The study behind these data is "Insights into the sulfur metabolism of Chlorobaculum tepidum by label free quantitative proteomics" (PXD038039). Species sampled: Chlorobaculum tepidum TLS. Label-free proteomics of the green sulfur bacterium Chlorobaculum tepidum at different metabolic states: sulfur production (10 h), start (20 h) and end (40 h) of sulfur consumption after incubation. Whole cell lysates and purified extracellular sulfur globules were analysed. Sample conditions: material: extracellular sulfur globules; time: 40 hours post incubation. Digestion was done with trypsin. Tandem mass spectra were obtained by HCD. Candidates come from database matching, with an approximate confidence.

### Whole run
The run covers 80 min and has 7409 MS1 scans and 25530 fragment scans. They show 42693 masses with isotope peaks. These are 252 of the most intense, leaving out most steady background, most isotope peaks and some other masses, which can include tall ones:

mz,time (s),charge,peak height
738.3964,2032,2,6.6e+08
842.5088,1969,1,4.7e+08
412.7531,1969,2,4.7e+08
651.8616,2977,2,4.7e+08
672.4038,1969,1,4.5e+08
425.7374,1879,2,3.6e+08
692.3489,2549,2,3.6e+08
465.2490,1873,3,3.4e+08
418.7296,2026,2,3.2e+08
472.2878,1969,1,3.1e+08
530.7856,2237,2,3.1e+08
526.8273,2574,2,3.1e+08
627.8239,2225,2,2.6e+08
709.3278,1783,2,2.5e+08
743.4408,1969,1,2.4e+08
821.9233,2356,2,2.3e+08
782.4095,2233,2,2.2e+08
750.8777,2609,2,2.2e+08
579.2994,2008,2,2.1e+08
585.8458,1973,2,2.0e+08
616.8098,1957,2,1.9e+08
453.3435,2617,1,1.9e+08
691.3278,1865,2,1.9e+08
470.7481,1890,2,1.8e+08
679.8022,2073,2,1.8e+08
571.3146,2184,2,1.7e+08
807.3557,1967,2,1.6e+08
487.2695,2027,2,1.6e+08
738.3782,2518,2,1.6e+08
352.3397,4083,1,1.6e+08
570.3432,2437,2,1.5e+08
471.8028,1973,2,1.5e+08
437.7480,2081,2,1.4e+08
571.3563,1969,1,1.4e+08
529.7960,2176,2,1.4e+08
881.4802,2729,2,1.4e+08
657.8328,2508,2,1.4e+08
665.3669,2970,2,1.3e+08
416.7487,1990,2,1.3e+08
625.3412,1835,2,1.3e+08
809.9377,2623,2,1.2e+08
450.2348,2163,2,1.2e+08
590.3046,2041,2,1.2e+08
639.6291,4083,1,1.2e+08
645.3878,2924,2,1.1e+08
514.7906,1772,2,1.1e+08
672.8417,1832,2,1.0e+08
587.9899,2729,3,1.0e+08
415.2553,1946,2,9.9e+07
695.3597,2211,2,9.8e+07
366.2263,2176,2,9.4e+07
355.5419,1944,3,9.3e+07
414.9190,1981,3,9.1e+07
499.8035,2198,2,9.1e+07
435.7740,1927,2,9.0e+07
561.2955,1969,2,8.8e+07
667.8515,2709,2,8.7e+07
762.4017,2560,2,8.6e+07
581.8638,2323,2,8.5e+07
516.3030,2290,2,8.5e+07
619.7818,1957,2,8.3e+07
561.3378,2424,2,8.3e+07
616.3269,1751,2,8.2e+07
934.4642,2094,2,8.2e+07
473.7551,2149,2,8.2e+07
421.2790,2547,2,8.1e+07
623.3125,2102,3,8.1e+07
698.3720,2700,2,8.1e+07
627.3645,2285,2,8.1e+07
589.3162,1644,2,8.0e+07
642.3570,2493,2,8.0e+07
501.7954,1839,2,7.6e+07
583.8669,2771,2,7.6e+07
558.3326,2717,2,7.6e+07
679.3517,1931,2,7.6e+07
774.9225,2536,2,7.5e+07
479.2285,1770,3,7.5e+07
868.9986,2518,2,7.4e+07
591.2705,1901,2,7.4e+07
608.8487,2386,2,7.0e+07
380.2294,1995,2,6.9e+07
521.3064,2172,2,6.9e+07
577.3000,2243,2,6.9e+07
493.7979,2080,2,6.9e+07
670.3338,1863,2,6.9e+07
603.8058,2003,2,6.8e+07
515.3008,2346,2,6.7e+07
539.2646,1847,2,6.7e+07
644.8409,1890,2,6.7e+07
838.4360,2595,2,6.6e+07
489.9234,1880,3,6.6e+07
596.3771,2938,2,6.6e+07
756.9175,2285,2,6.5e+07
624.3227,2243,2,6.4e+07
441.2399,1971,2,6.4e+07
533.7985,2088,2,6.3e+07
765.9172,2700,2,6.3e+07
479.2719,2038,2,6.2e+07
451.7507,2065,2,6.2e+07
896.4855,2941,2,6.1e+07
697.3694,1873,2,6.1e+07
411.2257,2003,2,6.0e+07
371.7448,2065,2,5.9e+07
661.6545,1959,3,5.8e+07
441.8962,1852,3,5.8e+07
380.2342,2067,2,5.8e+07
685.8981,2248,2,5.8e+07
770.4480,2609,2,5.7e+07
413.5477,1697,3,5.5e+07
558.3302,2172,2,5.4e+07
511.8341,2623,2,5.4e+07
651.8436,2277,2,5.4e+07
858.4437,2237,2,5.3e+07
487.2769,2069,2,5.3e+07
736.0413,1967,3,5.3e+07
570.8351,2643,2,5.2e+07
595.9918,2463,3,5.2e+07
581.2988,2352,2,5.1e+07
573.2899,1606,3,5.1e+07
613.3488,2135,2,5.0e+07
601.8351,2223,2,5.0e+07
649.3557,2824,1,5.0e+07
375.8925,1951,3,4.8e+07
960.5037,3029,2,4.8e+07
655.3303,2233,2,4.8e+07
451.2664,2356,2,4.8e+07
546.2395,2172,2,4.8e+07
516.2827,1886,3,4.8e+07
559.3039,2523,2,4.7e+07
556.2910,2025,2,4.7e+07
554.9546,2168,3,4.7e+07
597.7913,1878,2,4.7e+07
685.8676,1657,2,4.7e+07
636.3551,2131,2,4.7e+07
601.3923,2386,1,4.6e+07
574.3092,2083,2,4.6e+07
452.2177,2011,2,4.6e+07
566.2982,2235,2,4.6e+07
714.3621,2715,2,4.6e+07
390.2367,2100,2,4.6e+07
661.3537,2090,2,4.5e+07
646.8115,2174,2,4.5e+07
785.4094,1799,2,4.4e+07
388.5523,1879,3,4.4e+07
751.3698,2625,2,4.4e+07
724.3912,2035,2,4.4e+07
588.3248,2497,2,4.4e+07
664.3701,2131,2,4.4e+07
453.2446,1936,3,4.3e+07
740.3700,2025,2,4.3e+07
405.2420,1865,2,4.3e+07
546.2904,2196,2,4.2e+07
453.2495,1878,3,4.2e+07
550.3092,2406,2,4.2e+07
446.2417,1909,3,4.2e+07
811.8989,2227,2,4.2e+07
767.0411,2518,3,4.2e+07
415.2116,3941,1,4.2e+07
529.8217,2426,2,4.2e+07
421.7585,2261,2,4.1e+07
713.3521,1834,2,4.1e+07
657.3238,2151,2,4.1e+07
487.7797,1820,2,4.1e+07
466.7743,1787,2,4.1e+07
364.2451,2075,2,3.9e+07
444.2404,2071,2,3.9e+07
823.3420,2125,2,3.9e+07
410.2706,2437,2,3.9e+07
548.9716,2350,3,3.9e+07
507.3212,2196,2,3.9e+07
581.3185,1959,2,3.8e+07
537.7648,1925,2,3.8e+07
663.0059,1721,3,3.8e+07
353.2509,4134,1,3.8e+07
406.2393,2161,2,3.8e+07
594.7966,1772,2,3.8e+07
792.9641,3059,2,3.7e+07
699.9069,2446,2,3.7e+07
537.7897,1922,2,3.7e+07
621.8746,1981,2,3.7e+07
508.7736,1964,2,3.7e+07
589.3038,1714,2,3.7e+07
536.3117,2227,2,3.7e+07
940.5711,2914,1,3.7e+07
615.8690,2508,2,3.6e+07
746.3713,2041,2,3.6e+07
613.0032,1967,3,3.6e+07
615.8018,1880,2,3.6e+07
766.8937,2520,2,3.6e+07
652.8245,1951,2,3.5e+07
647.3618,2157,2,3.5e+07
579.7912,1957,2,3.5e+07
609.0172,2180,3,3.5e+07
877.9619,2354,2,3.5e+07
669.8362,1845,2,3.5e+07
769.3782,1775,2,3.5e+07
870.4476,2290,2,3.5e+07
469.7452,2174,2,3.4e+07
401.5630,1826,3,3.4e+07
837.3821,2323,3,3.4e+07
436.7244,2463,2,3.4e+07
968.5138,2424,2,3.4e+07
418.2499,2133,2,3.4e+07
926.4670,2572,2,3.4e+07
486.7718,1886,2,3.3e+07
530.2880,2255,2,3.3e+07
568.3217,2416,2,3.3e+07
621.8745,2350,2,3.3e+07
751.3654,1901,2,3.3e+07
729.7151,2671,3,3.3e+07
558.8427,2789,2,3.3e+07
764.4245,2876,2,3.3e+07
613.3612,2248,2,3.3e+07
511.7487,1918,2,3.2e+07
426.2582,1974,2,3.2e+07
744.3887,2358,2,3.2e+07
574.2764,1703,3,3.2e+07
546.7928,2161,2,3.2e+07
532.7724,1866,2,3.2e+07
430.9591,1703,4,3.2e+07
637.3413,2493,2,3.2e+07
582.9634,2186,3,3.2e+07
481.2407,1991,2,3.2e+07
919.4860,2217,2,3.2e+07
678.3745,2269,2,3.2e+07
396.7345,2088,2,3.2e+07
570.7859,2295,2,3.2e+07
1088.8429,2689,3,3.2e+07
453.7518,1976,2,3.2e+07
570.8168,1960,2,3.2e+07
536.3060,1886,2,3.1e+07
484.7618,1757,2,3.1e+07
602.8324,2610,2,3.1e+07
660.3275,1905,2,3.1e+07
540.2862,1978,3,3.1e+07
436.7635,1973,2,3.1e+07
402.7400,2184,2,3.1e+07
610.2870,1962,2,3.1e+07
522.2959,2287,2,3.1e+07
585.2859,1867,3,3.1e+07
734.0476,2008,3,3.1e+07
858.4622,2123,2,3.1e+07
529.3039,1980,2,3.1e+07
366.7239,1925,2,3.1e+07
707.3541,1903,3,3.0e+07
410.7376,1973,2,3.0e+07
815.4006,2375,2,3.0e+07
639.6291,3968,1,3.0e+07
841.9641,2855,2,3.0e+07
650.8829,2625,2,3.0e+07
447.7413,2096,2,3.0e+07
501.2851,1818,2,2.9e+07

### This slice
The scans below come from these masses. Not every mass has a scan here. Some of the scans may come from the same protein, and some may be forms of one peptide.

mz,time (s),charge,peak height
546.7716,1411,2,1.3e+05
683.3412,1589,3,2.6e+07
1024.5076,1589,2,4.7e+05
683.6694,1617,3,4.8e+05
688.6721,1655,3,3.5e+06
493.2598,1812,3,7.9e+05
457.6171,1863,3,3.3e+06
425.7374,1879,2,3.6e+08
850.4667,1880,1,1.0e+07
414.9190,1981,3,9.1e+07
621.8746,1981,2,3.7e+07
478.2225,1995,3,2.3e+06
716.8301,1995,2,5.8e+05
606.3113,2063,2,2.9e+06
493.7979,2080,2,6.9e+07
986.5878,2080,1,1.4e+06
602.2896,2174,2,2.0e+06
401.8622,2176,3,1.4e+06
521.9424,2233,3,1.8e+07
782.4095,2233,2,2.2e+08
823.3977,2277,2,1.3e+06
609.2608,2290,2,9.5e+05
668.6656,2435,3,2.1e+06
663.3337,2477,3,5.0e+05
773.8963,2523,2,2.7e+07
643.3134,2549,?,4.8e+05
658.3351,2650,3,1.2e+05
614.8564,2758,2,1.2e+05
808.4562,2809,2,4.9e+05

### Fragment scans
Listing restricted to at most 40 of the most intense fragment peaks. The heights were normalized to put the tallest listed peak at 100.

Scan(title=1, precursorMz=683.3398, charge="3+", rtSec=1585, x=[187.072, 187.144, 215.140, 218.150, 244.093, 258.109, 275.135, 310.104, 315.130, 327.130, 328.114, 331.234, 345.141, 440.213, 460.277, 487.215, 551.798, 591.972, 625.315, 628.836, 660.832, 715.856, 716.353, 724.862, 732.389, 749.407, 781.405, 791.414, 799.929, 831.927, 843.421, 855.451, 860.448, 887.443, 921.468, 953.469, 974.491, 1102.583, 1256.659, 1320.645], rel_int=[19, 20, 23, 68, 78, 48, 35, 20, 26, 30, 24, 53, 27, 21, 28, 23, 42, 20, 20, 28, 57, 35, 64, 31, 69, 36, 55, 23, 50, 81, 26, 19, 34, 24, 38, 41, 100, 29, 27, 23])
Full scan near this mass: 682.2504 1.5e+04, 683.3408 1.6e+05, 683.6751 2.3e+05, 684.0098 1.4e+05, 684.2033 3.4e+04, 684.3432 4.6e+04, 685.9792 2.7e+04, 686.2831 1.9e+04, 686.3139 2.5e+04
Potential peptides:
1. AADQTLQAM(ox)KNQSNAELAK (very high)
From: Outer membrane protein OmpH (ompH, Q8KFR8)
Fragment annotation: y9 = 974.49, y15^2 = 831.93, int(DQ) = 244.09, y7 = 732.39, y2 = 218.15, y13-NH3^2 = 716.35, y12^2 = 660.83, y14^2 = 781.41, y3 = 331.23, y15-CH4SO^2 = 799.93, b3 = 258.11, y10^2 = 551.80, y17^2 = 953.47, y17-CH4SO^2 = 921.47, y14-CH4SO^2 = 749.41, y13-H2O^2 = 715.86, y8 = 860.45, y13^2 = 724.86, int(DQT-H2O) = 327.13, y10 = 1102.58, y4 = 460.28, y12-CH4SO^2 = 628.84, y12-CH4SO = 1256.66, int(DQT) = 345.14, y8-NH3 = 843.42, int(ADQ) = 315.13, y16-NH3^2 = 887.44, int(TL) = 215.14, b5 = 487.22, y11^2 = 625.32, int(TL-CO) = 187.14, int(AD) = 187.07

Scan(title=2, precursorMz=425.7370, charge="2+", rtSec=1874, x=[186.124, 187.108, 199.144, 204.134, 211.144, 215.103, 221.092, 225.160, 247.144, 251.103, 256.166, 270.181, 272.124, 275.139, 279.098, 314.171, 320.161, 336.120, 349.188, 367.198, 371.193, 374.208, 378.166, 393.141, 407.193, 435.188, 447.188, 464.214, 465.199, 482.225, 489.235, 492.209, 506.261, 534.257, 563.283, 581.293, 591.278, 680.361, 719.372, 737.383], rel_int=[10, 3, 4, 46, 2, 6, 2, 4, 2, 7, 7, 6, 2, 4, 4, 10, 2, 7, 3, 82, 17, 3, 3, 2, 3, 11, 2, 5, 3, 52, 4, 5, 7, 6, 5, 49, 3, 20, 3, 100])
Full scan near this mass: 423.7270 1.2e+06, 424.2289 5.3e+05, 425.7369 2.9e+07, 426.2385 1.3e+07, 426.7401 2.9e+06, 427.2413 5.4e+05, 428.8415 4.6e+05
Potential peptides:
1. IGVVDYGK (very high)
From: Outer membrane protein OmpH (ompH, Q8KFR8)
Fragment annotation: y7 = 737.38, y3 = 367.20, y4 = 482.23, y5 = 581.29, y2 = 204.13, y6 = 680.36, int(GVVD) = 371.19, int(VDYG) = 435.19, y2-H2O = 186.12, int(VVD) = 314.17, int(DY-CO) = 251.10, int(GVV) = 256.17, int(DYG) = 336.12, int(VD) = 215.10, b3 = 270.18, y5-H2O = 563.28, y4-H2O = 464.21, int(DY) = 279.10, int(VV) = 199.14, y7-H2O = 719.37, y2-NH3 = 187.11, int(VDY) = 378.17, y4-NH3 = 465.20, y3-H2O = 349.19, int(YG) = 221.09

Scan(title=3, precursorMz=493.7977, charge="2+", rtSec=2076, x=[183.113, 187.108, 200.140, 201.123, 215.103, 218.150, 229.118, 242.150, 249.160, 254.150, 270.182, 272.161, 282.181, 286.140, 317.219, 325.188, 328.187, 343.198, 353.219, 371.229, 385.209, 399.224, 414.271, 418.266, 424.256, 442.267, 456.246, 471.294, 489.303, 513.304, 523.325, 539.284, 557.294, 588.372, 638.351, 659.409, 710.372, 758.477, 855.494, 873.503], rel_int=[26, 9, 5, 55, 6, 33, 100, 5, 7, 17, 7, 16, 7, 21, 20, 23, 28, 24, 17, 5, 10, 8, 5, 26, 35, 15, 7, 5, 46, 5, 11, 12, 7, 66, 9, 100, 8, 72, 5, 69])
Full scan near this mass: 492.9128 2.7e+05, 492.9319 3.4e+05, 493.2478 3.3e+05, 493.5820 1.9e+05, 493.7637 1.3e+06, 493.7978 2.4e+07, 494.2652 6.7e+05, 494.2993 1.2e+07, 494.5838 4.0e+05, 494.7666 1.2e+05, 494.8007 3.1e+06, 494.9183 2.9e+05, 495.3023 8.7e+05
Potential peptides:
1. IDVAVATVAK (very high)
From: Outer membrane protein OmpH (ompH, Q8KFR8)
Fragment annotation: y7 = 659.41, b2 = 229.12, y8 = 758.48, y9 = 873.50, y6 = 588.37, a2 = 201.12, y5 = 489.30, y2 = 218.15, b3 = 328.19, y4 = 418.27, int(AVAT) = 343.20, int(DVA) = 286.14, y3 = 317.22, int(VAT-H2O) = 254.15, int(VAT) = 272.16, int(DVAV) = 385.21, int(DV-CO) = 187.11, b4 = 399.22, int(VAV) = 270.18, int(DV) = 215.10, int(AVA) = 242.15, y9-H2O = 855.49, y8-NH3^2 = 371.23, y5-H2O = 471.29, y2-H2O = 200.14

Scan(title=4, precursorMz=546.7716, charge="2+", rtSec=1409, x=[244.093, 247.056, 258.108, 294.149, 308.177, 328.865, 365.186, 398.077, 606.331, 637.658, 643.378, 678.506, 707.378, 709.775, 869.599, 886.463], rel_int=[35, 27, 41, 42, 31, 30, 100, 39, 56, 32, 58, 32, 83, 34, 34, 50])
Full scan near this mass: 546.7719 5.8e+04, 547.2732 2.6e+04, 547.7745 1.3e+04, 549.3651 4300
Potential peptides:
1. AADQTLQAM(ox)K (very high)
From: Outer membrane protein OmpH (ompH, Q8KFR8)
Fragment annotation: y3 = 365.19, y6 = 707.38, y6-CH4SO = 643.38, y5 = 606.33, y8-CH4SO = 886.46, y2 = 294.15, b3 = 258.11, int(DQ) = 244.09

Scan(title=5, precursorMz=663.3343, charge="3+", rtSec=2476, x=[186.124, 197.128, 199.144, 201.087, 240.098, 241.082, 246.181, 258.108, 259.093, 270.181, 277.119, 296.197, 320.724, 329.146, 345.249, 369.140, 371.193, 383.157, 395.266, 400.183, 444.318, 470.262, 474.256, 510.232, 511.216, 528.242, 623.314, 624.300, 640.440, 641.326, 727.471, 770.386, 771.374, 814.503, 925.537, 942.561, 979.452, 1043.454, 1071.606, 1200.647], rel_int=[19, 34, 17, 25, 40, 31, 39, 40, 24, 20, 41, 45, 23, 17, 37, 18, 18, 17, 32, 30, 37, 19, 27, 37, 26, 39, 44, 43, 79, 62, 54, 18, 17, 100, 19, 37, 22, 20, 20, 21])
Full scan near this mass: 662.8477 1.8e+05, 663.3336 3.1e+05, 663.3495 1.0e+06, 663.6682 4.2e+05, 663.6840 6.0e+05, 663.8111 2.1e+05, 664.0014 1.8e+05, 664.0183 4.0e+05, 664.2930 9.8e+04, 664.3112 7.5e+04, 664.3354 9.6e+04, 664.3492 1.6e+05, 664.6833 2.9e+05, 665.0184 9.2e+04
Potential peptides:
1. IGVVDYGKIFQM(ox)M(ox)PETK (low)
From: Outer membrane protein OmpH (ompH, Q8KFR8), if the peptide is right
Fragment annotation: y4 = 474.26, y8-CH4SO = 979.45, b3 = 270.18, y8 = 1043.45
Another precursor seems to contribute: QAAEQLFEEQSSPVVVVK (3+), giving y2 = 246.18, y3 = 345.25, b4 = 400.18, y4 = 444.32, b5 = 528.24, y6 = 640.44, b6 = 641.33, y7 = 727.47, y8 = 814.50, y9 = 942.56, y10 = 1071.61, y11 = 1200.65

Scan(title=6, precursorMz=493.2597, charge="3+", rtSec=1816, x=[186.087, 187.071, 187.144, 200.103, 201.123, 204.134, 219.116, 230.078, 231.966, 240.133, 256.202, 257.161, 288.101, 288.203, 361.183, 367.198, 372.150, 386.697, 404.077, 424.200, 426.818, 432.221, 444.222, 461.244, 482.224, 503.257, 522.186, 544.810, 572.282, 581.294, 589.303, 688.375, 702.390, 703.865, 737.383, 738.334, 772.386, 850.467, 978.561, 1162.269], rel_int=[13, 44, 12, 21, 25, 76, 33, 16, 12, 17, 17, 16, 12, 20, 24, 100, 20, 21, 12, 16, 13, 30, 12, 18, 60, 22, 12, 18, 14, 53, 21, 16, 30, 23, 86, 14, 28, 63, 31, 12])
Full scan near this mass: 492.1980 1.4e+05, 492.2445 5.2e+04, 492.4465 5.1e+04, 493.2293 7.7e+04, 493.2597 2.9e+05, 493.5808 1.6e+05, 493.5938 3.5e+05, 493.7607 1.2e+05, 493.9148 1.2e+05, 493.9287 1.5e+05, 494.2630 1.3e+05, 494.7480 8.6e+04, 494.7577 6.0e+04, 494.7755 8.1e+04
Against scan 2, this peptide measures about 627.30 Da heavier. The peaks in common include that scan's y2, y3, y4, y5 and y7.
Potential peptides:
1. ADNAQKIGVVDYGK (very high)
From: Outer membrane protein OmpH (ompH, Q8KFR8)
Fragment annotation: y3 = 367.20, y7 = 737.38, y2 = 204.13, y8 = 850.47, y4 = 482.22, y5 = 581.29, b2 = 187.07, y9 = 978.56, y13^2 = 703.87, int(AQ) = 200.10, b4 = 372.15, y10-H2O^2 = 544.81, int(QK) = 257.16, int(DN) = 230.08, int(NA) = 186.09

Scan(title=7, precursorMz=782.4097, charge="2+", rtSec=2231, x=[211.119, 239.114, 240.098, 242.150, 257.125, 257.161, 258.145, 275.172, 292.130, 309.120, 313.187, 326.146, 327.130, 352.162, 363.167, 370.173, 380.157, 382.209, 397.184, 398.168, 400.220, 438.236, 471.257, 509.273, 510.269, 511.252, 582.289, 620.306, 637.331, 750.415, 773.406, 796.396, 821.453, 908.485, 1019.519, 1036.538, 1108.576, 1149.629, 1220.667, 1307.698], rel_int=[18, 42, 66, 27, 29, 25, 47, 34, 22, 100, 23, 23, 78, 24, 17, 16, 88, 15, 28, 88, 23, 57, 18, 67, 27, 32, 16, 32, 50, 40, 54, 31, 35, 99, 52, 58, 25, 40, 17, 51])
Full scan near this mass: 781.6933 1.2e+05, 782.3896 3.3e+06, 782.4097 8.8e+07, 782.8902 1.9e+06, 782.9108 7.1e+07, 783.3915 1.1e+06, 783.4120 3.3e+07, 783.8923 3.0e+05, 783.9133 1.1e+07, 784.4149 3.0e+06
Potential peptides:
1. QQSALQSAIQAYQK (very high)
From: Outer membrane protein OmpH (ompH, Q8KFR8)
Fragment annotation: y8 = 908.49, b4-NH3 = 398.17, b3-NH3 = 327.13, y4 = 509.27, b2-NH3 = 240.10, y9 = 1036.54, y3 = 438.24, precursor-H2O^2 = 773.41, y9-NH3 = 1019.52, y12 = 1307.70, y5 = 637.33, y2-NH3 = 258.15, b2-H2O = 239.11, y10 = 1149.63, y6 = 750.42, y7 = 821.45, y2 = 275.17, y5-NH3 = 620.31, b5-NH3 = 511.25, b8-H2O = 796.40, b2 = 257.13, b4-H2O = 397.18, int(LQ) = 242.15, b5-H2O = 510.27, y2-H2O = 257.16, b11-H2O = 1108.58, int(QSAL) = 400.22, int(ALQ) = 313.19, b3-H2O = 326.15, int(YQ) = 292.13, y11 = 1220.67, int(QAY) = 363.17

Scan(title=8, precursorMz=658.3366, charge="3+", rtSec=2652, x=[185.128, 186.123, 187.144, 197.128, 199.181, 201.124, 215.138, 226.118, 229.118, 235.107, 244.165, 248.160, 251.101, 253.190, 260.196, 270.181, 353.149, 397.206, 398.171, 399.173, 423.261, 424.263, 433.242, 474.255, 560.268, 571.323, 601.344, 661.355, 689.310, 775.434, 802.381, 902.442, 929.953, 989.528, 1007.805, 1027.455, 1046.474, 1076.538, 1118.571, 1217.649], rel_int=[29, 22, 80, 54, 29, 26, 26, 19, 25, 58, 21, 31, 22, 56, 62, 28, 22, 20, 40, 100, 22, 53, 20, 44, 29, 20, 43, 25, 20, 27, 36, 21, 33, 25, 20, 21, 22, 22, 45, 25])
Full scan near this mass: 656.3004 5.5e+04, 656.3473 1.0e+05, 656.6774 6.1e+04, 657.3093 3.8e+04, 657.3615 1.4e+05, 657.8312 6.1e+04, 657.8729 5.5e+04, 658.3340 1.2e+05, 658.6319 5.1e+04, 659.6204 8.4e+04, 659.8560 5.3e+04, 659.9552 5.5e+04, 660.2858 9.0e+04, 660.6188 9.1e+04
Potential peptides:
1. IGVVDYGKIFQM(ox)MPETK at M+1 (low)
2. IGVVDYGKIFQMM(ox)PETK at M+1 (very low)
The peaks do not settle the modification site.
From: Outer membrane protein OmpH (ompH, Q8KFR8)
Fragment annotation for the leading candidate: y4 = 474.26, y13^2 = 802.38, y16^2 = 929.95, y2 = 248.16, b3 = 270.18, y4-NH3^2 = 229.12, y9-CH4SO = 1076.54, y8 = 1027.46

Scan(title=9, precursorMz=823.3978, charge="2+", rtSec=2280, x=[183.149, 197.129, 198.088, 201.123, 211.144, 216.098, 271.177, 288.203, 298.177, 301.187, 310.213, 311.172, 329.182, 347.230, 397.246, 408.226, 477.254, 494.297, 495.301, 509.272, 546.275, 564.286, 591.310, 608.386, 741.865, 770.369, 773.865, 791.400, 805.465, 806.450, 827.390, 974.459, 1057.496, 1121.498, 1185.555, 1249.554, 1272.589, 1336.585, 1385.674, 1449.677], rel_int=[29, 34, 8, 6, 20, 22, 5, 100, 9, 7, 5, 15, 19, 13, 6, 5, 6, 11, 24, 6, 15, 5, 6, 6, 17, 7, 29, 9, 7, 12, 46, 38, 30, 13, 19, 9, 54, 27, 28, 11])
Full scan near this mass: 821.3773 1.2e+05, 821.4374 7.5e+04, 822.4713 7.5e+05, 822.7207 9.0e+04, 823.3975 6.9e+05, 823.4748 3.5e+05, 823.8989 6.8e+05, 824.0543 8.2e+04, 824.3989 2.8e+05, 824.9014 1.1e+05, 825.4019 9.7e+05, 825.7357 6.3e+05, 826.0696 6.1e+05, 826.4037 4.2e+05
Potential peptides: not identified

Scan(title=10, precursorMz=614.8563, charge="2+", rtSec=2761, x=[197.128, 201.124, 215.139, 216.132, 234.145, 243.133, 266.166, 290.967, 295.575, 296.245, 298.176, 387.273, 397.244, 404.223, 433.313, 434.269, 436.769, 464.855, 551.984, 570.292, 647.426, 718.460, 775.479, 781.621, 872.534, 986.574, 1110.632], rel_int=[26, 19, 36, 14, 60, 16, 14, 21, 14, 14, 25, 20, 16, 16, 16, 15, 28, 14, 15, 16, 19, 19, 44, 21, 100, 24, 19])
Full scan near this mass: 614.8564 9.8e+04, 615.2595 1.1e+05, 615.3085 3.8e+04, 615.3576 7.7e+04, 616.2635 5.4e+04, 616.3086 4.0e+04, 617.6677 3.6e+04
Potential peptides:
1. EINPGAFIIVR (very high)
From: Glutathione-regulated potassium-efflux system protein KefC, putative (CT0716, Q8KEH3)
Fragment annotation: y8 = 872.53, y7 = 775.48, a2 = 215.14, y8^2 = 436.77, y9 = 986.57, y3 = 387.27, y5 = 647.43, y6 = 718.46, b2 = 243.13

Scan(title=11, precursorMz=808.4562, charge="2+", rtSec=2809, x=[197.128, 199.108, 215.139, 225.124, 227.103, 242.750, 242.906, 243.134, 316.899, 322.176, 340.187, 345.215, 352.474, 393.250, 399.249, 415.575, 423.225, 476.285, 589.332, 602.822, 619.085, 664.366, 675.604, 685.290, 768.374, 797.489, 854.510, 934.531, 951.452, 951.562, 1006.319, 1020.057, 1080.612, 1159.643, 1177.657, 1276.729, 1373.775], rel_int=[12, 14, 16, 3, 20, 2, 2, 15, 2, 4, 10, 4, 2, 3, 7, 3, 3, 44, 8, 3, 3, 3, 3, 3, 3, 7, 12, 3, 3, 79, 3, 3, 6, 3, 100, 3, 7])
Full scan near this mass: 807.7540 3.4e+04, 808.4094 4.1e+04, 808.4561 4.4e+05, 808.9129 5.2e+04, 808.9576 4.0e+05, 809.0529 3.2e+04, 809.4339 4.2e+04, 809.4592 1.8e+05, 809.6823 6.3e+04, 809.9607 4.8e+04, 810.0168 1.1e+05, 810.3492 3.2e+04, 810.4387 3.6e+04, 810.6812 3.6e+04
Potential peptides:
1. ELPVPEPGPGEILLR (very high)
From: Alcohol dehydrogenase, zinc-containing (CT1275, Q8KCY2)
Fragment annotation: y11 = 1177.66, y9 = 951.56, y9^2 = 476.29, int(PE) = 227.10, a2 = 215.14, b2 = 243.13, int(PE-CO) = 199.11, int(PV) = 197.13, y8 = 854.51, b3 = 340.19, y11^2 = 589.33, y7 = 797.49, y7^2 = 399.25, y13 = 1373.78, y10 = 1080.61, b3-H2O = 322.18, y9-NH3 = 934.53, y12 = 1276.73, int(PVPE) = 423.23, y11-H2O = 1159.64, b2-H2O = 225.12

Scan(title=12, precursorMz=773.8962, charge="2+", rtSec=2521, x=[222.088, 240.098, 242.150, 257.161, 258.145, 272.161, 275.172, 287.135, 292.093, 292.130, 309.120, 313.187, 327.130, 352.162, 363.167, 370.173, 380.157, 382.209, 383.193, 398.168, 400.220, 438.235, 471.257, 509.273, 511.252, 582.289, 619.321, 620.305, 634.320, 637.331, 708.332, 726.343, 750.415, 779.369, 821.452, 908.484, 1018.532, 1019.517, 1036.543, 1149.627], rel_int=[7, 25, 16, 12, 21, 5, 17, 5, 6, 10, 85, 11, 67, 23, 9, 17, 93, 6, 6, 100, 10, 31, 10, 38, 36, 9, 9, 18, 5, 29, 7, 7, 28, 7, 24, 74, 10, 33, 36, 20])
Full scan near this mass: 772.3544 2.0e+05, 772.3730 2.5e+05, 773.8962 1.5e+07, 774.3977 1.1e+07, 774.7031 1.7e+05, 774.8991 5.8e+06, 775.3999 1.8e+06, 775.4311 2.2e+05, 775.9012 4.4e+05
Against scan 7, the neutral mass is about 17.03 Da lighter. Shared peaks include that scan's y3, y4, y5, y6, y7, y8, y9 and y10. Shifted by that mass: scan 7's b2 to 240.10.
Potential peptides:
1. (pyro)-QQSALQSAIQAYQK (very high)
From: Outer membrane protein OmpH (ompH, Q8KFR8)
Fragment annotation: b4 = 398.17, b4-H2O = 380.16, b3-H2O = 309.12, y8 = 908.48, b3 = 327.13, y4 = 509.27, b5 = 511.25, y9 = 1036.54, y9-NH3 = 1019.52, y3 = 438.24, y5 = 637.33, y6 = 750.42, b2 = 240.10, y7 = 821.45, y2-NH3 = 258.15, y10 = 1149.63, y5-NH3 = 620.31, a4 = 370.17, y2 = 275.17, int(LQ) = 242.15, y2-H2O = 257.16, int(ALQ) = 313.19, y9-H2O = 1018.53, int(YQ) = 292.13, int(QSAL) = 400.22, int(QAY) = 363.17, b8-H2O = 779.37, b7 = 726.34, b2-H2O = 222.09, b7-H2O = 708.33, int(SAL) = 272.16, int(QSA) = 287.14

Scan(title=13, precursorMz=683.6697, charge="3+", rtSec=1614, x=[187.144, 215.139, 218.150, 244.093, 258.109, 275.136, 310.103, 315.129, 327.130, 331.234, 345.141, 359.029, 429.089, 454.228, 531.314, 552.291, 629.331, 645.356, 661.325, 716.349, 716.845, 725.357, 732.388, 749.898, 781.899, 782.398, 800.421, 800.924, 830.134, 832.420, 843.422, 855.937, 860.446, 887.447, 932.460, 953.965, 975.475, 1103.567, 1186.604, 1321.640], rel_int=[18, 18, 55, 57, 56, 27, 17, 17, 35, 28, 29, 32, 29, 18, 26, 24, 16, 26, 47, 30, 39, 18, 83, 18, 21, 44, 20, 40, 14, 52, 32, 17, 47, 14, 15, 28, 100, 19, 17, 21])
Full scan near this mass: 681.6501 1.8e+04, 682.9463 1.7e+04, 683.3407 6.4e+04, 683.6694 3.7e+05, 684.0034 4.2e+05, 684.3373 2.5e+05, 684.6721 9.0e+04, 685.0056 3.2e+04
Against scan 1, the neutral mass is about 0.99 Da heavier. Shared peaks include scan 1's b3, y2, y3, y7 and y8. Shifted by that mass, divided by the ion's charge: scan 1's y9 to 975.48, y10 to 1103.57, y10^2 to 552.29, y12^2 to 661.33, y13^2 to 725.36.
Potential peptides:
1. AADQTLQAM(ox)KN(deam)QSNAELAK (very high)
From: Outer membrane protein OmpH (ompH, Q8KFR8)
Fragment annotation: y9 = 975.48, y7 = 732.39, int(DQ) = 244.09, b3 = 258.11, y2 = 218.15, y15^2 = 832.42, y8 = 860.45, y12^2 = 661.33, y13-NH3^2 = 716.85, int(DQT-H2O) = 327.13, y8-NH3 = 843.42, y13-H2O^2 = 716.35, int(DQT) = 345.14, y17^2 = 953.97, y3 = 331.23, y5 = 531.31, y6 = 645.36, y10^2 = 552.29, y14^2 = 781.90, y12 = 1321.64, y15-CH4SO^2 = 800.42, y10 = 1103.57, y13^2 = 725.36, y14-CH4SO^2 = 749.90, int(TL-CO) = 187.14, int(TL) = 215.14, y11-CH4SO = 1186.60, int(ADQ) = 315.13, y16-H2O^2 = 887.45

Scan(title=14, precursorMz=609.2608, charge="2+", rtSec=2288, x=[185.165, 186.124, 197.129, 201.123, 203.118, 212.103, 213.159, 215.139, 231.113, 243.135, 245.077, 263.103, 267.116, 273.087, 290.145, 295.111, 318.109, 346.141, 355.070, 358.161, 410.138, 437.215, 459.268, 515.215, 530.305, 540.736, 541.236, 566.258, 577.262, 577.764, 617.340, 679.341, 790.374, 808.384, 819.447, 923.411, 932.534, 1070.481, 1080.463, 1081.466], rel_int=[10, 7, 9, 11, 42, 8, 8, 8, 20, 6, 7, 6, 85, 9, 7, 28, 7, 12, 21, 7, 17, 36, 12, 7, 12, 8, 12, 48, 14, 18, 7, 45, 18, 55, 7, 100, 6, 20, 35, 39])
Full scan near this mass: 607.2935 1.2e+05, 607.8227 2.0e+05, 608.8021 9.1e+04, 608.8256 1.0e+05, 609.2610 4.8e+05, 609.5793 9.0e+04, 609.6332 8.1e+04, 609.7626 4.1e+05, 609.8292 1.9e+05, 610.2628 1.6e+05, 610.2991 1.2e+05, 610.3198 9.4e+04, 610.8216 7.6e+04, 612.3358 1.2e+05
Potential peptides:
1. M(ox)FDEIEFDR (very high)
From: Aspartate aminotransferase (aspC-1, Q8KD15)
Fragment annotation: y7 = 923.41, a2 = 267.12, y6 = 808.38, y4 = 566.26, y5 = 679.34, y3 = 437.22, b2 = 295.11, y8 = 1070.48, b2-CH4SO = 231.11, precursor-CH4SO^2 M+1 = 577.76, y6-H2O = 790.37, b3 = 410.14, precursor-CH4SO^2 = 577.26, b3-CH4SO = 346.14, int(EI-CO) = 215.14, y2 = 290.15, int(DEI) = 358.16, int(DE) = 245.08, int(FD) = 263.10, int(EI) = 243.14

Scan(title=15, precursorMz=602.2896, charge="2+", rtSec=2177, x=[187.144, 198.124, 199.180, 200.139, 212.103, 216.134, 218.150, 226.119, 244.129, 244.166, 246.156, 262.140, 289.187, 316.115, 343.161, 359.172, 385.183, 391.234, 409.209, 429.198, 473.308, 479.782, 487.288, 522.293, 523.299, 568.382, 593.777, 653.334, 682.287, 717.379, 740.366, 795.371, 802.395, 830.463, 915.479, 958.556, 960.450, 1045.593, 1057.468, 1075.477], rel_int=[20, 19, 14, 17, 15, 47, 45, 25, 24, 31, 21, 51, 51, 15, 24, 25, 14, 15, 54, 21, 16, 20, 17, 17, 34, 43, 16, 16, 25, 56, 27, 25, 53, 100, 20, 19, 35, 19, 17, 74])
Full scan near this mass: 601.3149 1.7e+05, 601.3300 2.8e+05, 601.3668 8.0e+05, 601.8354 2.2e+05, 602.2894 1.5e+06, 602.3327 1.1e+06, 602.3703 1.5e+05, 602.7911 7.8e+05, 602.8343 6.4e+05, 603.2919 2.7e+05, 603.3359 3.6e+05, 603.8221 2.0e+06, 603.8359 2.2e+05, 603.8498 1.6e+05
Potential peptides:
1. KDGYSMIFDK (very high)
From: Outer membrane protein OmpH (ompH, Q8KFR8)
Fragment annotation: y9 = 1075.48, y3 = 409.21, y2 = 262.14, a2 = 216.13, y8 = 960.45, y6 = 740.37, b6 = 682.29, b7 = 795.37, b2-H2O = 226.12, b2 = 244.13, b9 = 1057.47, y4 = 522.29, y5 = 653.33, precursor-NH3^2 = 593.78

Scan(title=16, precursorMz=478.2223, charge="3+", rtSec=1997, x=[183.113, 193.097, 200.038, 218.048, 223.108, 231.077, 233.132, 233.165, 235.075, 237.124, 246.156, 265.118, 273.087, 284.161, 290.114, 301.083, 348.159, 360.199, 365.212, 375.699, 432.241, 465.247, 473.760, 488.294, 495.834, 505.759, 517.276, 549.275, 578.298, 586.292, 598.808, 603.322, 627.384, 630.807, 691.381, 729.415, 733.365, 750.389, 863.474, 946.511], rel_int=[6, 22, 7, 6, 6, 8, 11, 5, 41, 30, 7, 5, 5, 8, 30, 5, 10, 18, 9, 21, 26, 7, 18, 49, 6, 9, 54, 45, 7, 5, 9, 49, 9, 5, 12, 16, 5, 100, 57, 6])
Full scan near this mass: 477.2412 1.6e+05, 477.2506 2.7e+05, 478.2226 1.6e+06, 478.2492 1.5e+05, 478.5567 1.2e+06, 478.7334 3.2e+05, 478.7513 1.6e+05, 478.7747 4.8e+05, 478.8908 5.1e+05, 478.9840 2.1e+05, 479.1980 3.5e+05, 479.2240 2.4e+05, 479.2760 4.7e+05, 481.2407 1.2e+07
Potential peptides:
1. DGYSM(ox)IFDKNAR (very high)
From: Outer membrane protein OmpH (ompH, Q8KFR8)
Fragment annotation: y6 = 750.39, y7 = 863.47, y9-CH4SO^2 = 517.28, y4 = 488.29, y5 = 603.32, y9^2 = 549.28, int(SM(ox)) = 235.08, y7^2 = 432.24, y6^2 = 375.70, y3 = 360.20, y8-CH4SO^2 = 473.76, int(SM(ox)I) = 348.16, y8^2 = 505.76, y10-CH4SO^2 = 598.81, y2 = 246.16, y8-CH4SO = 946.51, y10^2 = 630.81, y6-NH3 = 733.37, y5-NH3 = 586.29

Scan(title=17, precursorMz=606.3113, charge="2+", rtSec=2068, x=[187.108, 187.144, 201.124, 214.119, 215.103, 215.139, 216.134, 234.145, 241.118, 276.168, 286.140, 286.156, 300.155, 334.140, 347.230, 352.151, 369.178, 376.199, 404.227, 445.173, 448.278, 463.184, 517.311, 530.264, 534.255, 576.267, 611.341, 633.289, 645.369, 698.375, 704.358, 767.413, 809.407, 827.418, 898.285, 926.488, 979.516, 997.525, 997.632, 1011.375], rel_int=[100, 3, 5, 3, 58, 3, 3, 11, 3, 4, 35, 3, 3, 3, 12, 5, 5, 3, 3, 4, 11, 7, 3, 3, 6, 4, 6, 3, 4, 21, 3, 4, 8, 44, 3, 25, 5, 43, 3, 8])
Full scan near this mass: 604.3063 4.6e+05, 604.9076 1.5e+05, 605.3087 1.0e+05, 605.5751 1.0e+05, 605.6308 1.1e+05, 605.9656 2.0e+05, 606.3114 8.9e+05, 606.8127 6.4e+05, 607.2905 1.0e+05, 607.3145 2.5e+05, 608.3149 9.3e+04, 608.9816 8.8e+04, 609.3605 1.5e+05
Potential peptides:
1. DVAVESYTLSK (very high)
From: Aspartate aminotransferase (aspC-1, Q8KD15)
Fragment annotation: a2 = 187.11, b2 = 215.10, y7 = 827.42, y9 = 997.53, b3 = 286.14, y8 = 926.49, y6 = 698.38, y3 = 347.23, y2 = 234.15, y4 = 448.28, y7-H2O = 809.41, y5 = 611.34, int(SYT) = 352.15, int(LS) = 201.12, y9-H2O = 979.52, y2-H2O = 216.13, int(TL) = 215.14, int(AVE) = 300.16, int(SYT-H2O) = 334.14, int(TL-CO) = 187.14

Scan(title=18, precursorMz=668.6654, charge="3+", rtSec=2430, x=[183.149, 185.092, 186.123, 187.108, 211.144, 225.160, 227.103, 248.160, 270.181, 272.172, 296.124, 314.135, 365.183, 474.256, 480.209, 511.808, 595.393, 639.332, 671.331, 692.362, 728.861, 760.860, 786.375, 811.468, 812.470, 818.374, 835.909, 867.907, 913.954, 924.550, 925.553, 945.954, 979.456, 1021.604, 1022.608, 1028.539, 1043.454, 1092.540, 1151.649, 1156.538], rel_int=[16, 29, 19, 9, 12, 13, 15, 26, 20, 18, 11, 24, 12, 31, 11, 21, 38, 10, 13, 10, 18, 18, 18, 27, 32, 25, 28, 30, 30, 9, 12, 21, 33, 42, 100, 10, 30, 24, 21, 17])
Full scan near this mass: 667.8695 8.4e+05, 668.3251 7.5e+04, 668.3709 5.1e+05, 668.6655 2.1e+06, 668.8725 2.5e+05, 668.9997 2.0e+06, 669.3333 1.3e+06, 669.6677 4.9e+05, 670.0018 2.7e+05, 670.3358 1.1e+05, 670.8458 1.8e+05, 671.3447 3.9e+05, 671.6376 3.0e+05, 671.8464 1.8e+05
Potential peptides:
1. IGVVDYGKIFQM(diox)M(ox)PETK (low)
From: Outer membrane protein OmpH (ompH, Q8KFR8), if the peptide is right
Fragment annotation: y4 = 474.26, y16-CH4SO^2 = 913.95, y14^2 = 867.91, y14-CH4SO^2 = 835.91, y2 = 248.16, y13^2 = 818.37, y16^2 = 945.95, b3 = 270.18, y12-CH4SO^2 = 728.86, y12^2 = 760.86, y13-CH4SO^2 = 786.38

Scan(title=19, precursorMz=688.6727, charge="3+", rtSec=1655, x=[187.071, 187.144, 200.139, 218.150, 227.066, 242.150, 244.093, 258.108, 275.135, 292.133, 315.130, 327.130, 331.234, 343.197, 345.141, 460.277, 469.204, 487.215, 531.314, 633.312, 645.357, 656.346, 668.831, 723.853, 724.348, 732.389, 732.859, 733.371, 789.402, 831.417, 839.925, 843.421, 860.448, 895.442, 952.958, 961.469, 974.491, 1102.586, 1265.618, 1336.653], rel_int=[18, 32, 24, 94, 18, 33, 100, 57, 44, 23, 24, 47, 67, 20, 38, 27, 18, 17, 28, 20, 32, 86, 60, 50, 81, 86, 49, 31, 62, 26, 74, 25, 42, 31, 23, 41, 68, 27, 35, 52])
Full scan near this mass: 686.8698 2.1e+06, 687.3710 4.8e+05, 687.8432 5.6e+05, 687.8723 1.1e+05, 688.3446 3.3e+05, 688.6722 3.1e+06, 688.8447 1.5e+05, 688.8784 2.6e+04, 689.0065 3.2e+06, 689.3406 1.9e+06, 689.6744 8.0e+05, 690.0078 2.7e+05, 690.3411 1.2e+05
Against scan 1, this peptide measures about 16.00 Da heavier. Shared peaks include that scan's b5, y2, y3, y4, y7, y8, y9 and y10. Moved by the same mass, divided by the ion's charge: scan 1's y11^2 to 633.31, y12^2 to 668.83, y13^2 to 732.86, y14^2 to 789.40, y15^2 to 839.93.
Potential peptides:
1. AADQTLQAM(diox)KNQSNAELAK (high)
From: Outer membrane protein OmpH (ompH, Q8KFR8)
Fragment annotation: int(DQ) = 244.09, y2 = 218.15, y7 = 732.39, y13-NH3^2 = 724.35, y15^2 = 839.93, y9 = 974.49, y3 = 331.23, y14^2 = 789.40, y12^2 = 668.83, b3 = 258.11, y12 = 1336.65, y13-H2O^2 = 723.85, y13^2 = 732.86, int(DQT-H2O) = 327.13, y8 = 860.45, y17^2 = 961.47, int(DQT) = 345.14, y11 = 1265.62, int(LQ) = 242.15, y6 = 645.36, y16-NH3^2 = 895.44, y5 = 531.31, y4 = 460.28, y10 = 1102.59, y15-NH3^2 = 831.42, y8-NH3 = 843.42, y2-H2O = 200.14, int(ADQ) = 315.13, y17-NH3^2 = 952.96, int(M(diox)K) = 292.13, int(QTL) = 343.20, y11^2 = 633.31, b5-H2O = 469.20, int(AD) = 187.07, b5 = 487.22

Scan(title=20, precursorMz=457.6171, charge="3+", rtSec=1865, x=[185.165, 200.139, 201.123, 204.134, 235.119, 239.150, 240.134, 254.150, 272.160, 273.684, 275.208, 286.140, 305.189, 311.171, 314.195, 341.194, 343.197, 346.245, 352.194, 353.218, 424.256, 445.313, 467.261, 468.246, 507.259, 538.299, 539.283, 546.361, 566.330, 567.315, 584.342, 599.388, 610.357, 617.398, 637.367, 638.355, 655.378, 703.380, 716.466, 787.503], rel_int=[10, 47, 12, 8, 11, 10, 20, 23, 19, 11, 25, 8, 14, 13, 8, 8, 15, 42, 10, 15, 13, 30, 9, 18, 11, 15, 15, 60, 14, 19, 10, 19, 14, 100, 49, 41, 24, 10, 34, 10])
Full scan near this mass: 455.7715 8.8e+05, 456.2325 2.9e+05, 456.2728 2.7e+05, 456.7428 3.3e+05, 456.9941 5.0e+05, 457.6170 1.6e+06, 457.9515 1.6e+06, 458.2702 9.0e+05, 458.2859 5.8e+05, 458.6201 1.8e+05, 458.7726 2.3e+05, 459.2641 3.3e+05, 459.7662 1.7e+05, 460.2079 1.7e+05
Potential peptides:
1. QKIDVAVATVAKK (very high)
From: Outer membrane protein OmpH (ompH, Q8KFR8)
Fragment annotation: y6 = 617.40, y5 = 546.36, b6-H2O = 637.37, int(AK) = 200.14, y3 = 346.25, b6-NH3 = 638.36, y7 = 716.47, y4 = 445.31, y2 = 275.21, b6 = 655.38, int(VAT-H2O) = 254.15, b2-NH3 = 240.13, y6-H2O = 599.39, int(VAT) = 272.16, b5-NH3 = 567.32, b4-NH3 = 468.25, b3-NH3 = 353.22, int(AVAT) = 343.20, b5-H2O = 566.33, int(TV) = 201.12, y5^2 = 273.68, y8 = 787.50, b5 = 584.34, b2-H2O = 239.15, b4-H2O = 467.26, int(DVA) = 286.14

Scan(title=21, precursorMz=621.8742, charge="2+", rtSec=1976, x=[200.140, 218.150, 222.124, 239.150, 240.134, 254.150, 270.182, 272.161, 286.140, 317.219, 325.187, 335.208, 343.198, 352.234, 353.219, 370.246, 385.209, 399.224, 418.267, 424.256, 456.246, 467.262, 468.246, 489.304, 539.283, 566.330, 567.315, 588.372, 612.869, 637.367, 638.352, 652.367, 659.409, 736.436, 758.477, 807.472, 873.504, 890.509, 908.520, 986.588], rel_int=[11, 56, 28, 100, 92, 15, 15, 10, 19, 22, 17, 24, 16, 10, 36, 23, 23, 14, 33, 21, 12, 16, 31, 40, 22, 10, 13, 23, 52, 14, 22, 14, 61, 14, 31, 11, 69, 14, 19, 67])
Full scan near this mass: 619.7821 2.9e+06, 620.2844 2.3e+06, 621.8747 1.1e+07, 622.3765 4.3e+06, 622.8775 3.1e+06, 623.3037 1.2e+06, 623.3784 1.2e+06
Relative to scan 20, the neutral mass is about 128.10 Da lighter. Moved by the same mass: scan 20's y3 to 218.15 (y2 here), y4 to 317.22 (y3 here), y5 to 418.27 (y4 here), y6 to 489.30 (y5 here), y7 to 588.37 (y6 here).
Potential peptides:
1. QKIDVAVATVAK (very high)
From: Outer membrane protein OmpH (ompH, Q8KFR8)
Fragment annotation: b2-H2O = 239.15, b2-NH3 = 240.13, y9 = 873.50, y10 = 986.59, y7 = 659.41, y2 = 218.15, precursor-H2O^2 = 612.87, y5 = 489.30, b3-NH3 = 353.22, y4 = 418.27, b4-NH3 = 468.25, y8 = 758.48, b3 = 370.25, y6 = 588.37, int(DVAV) = 385.21, b6-NH3 = 638.35, y3 = 317.22, int(DVA) = 286.14, b9-H2O = 908.52, int(AVAT) = 343.20, b4-H2O = 467.26, int(VAT-H2O) = 254.15, int(VAV) = 270.18, int(IDVA) = 399.22, b7-H2O = 736.44, b6-H2O = 637.37, b5-NH3 = 567.32, b8-H2O = 807.47, y2-H2O = 200.14, b3-H2O = 352.23, b5-H2O = 566.33, int(VAT) = 272.16

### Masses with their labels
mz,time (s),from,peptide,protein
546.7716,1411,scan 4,AADQTLQAM(ox)K,ompH
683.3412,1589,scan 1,AADQTLQAM(ox)KNQSNAELAK,ompH
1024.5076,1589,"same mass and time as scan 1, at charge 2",AADQTLQAM(ox)KNQSNAELAK,ompH
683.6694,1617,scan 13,AADQTLQAM(ox)KN(deam)QSNAELAK,ompH
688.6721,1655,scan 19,AADQTLQAM(diox)KNQSNAELAK,ompH
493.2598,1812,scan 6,ADNAQKIGVVDYGK,ompH
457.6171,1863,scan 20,QKIDVAVATVAKK,ompH
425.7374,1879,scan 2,IGVVDYGK,ompH
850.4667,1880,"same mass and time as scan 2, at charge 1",IGVVDYGK,ompH
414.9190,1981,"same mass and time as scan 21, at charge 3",QKIDVAVATVAK,ompH
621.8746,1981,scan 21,QKIDVAVATVAK,ompH
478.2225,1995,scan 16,DGYSM(ox)IFDKNAR,ompH
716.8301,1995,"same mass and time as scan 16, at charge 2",DGYSM(ox)IFDKNAR,ompH
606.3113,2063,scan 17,DVAVESYTLSK,aspC-1
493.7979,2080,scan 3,IDVAVATVAK,ompH
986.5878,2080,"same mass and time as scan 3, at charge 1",IDVAVATVAK,ompH
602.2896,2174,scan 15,KDGYSMIFDK,ompH
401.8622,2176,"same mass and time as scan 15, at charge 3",KDGYSMIFDK,ompH
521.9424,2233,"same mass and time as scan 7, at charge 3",QQSALQSAIQAYQK,ompH
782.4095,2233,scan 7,QQSALQSAIQAYQK,ompH
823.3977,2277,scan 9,no label,-
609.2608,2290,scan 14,M(ox)FDEIEFDR,aspC-1
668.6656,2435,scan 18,IGVVDYGKIFQM(diox)M(ox)PETK (only a guess),"ompH, if the peptide is right"
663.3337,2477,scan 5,IGVVDYGKIFQM(ox)M(ox)PETK (uncertain),"ompH, if the peptide is right"
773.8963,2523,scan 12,(pyro)-QQSALQSAIQAYQK,ompH
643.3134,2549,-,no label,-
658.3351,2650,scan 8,IGVVDYGKIFQM(ox)MPETK at M+1 (site uncertain),ompH
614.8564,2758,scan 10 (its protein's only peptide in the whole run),EINPGAFIIVR,"Glutathione-regulated potassium-efflux system protein KefC, putative (Q8KEH3) (rests on one peptide)"
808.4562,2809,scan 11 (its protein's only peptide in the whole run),ELPVPEPGPGEILLR,"Alcohol dehydrogenase, zinc-containing (Q8KCY2) (rests on one peptide)"

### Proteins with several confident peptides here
- Scans 1, 2, 3, 4, 6, 7, 8, 12, 13, 15, 16, 19, 20 and 21: 11 peptides of Outer membrane protein OmpH (ompH, Q8KFR8). These scans cover residues 41-96 and 139-163 of its 183 residues. Scans 5 and 18 may belong here too.
- Scans 14 and 17: 2 peptides of Aspartate aminotransferase (aspC-1, Q8KD15). These scans cover residues 1-9 and 238-248 of its 404 residues.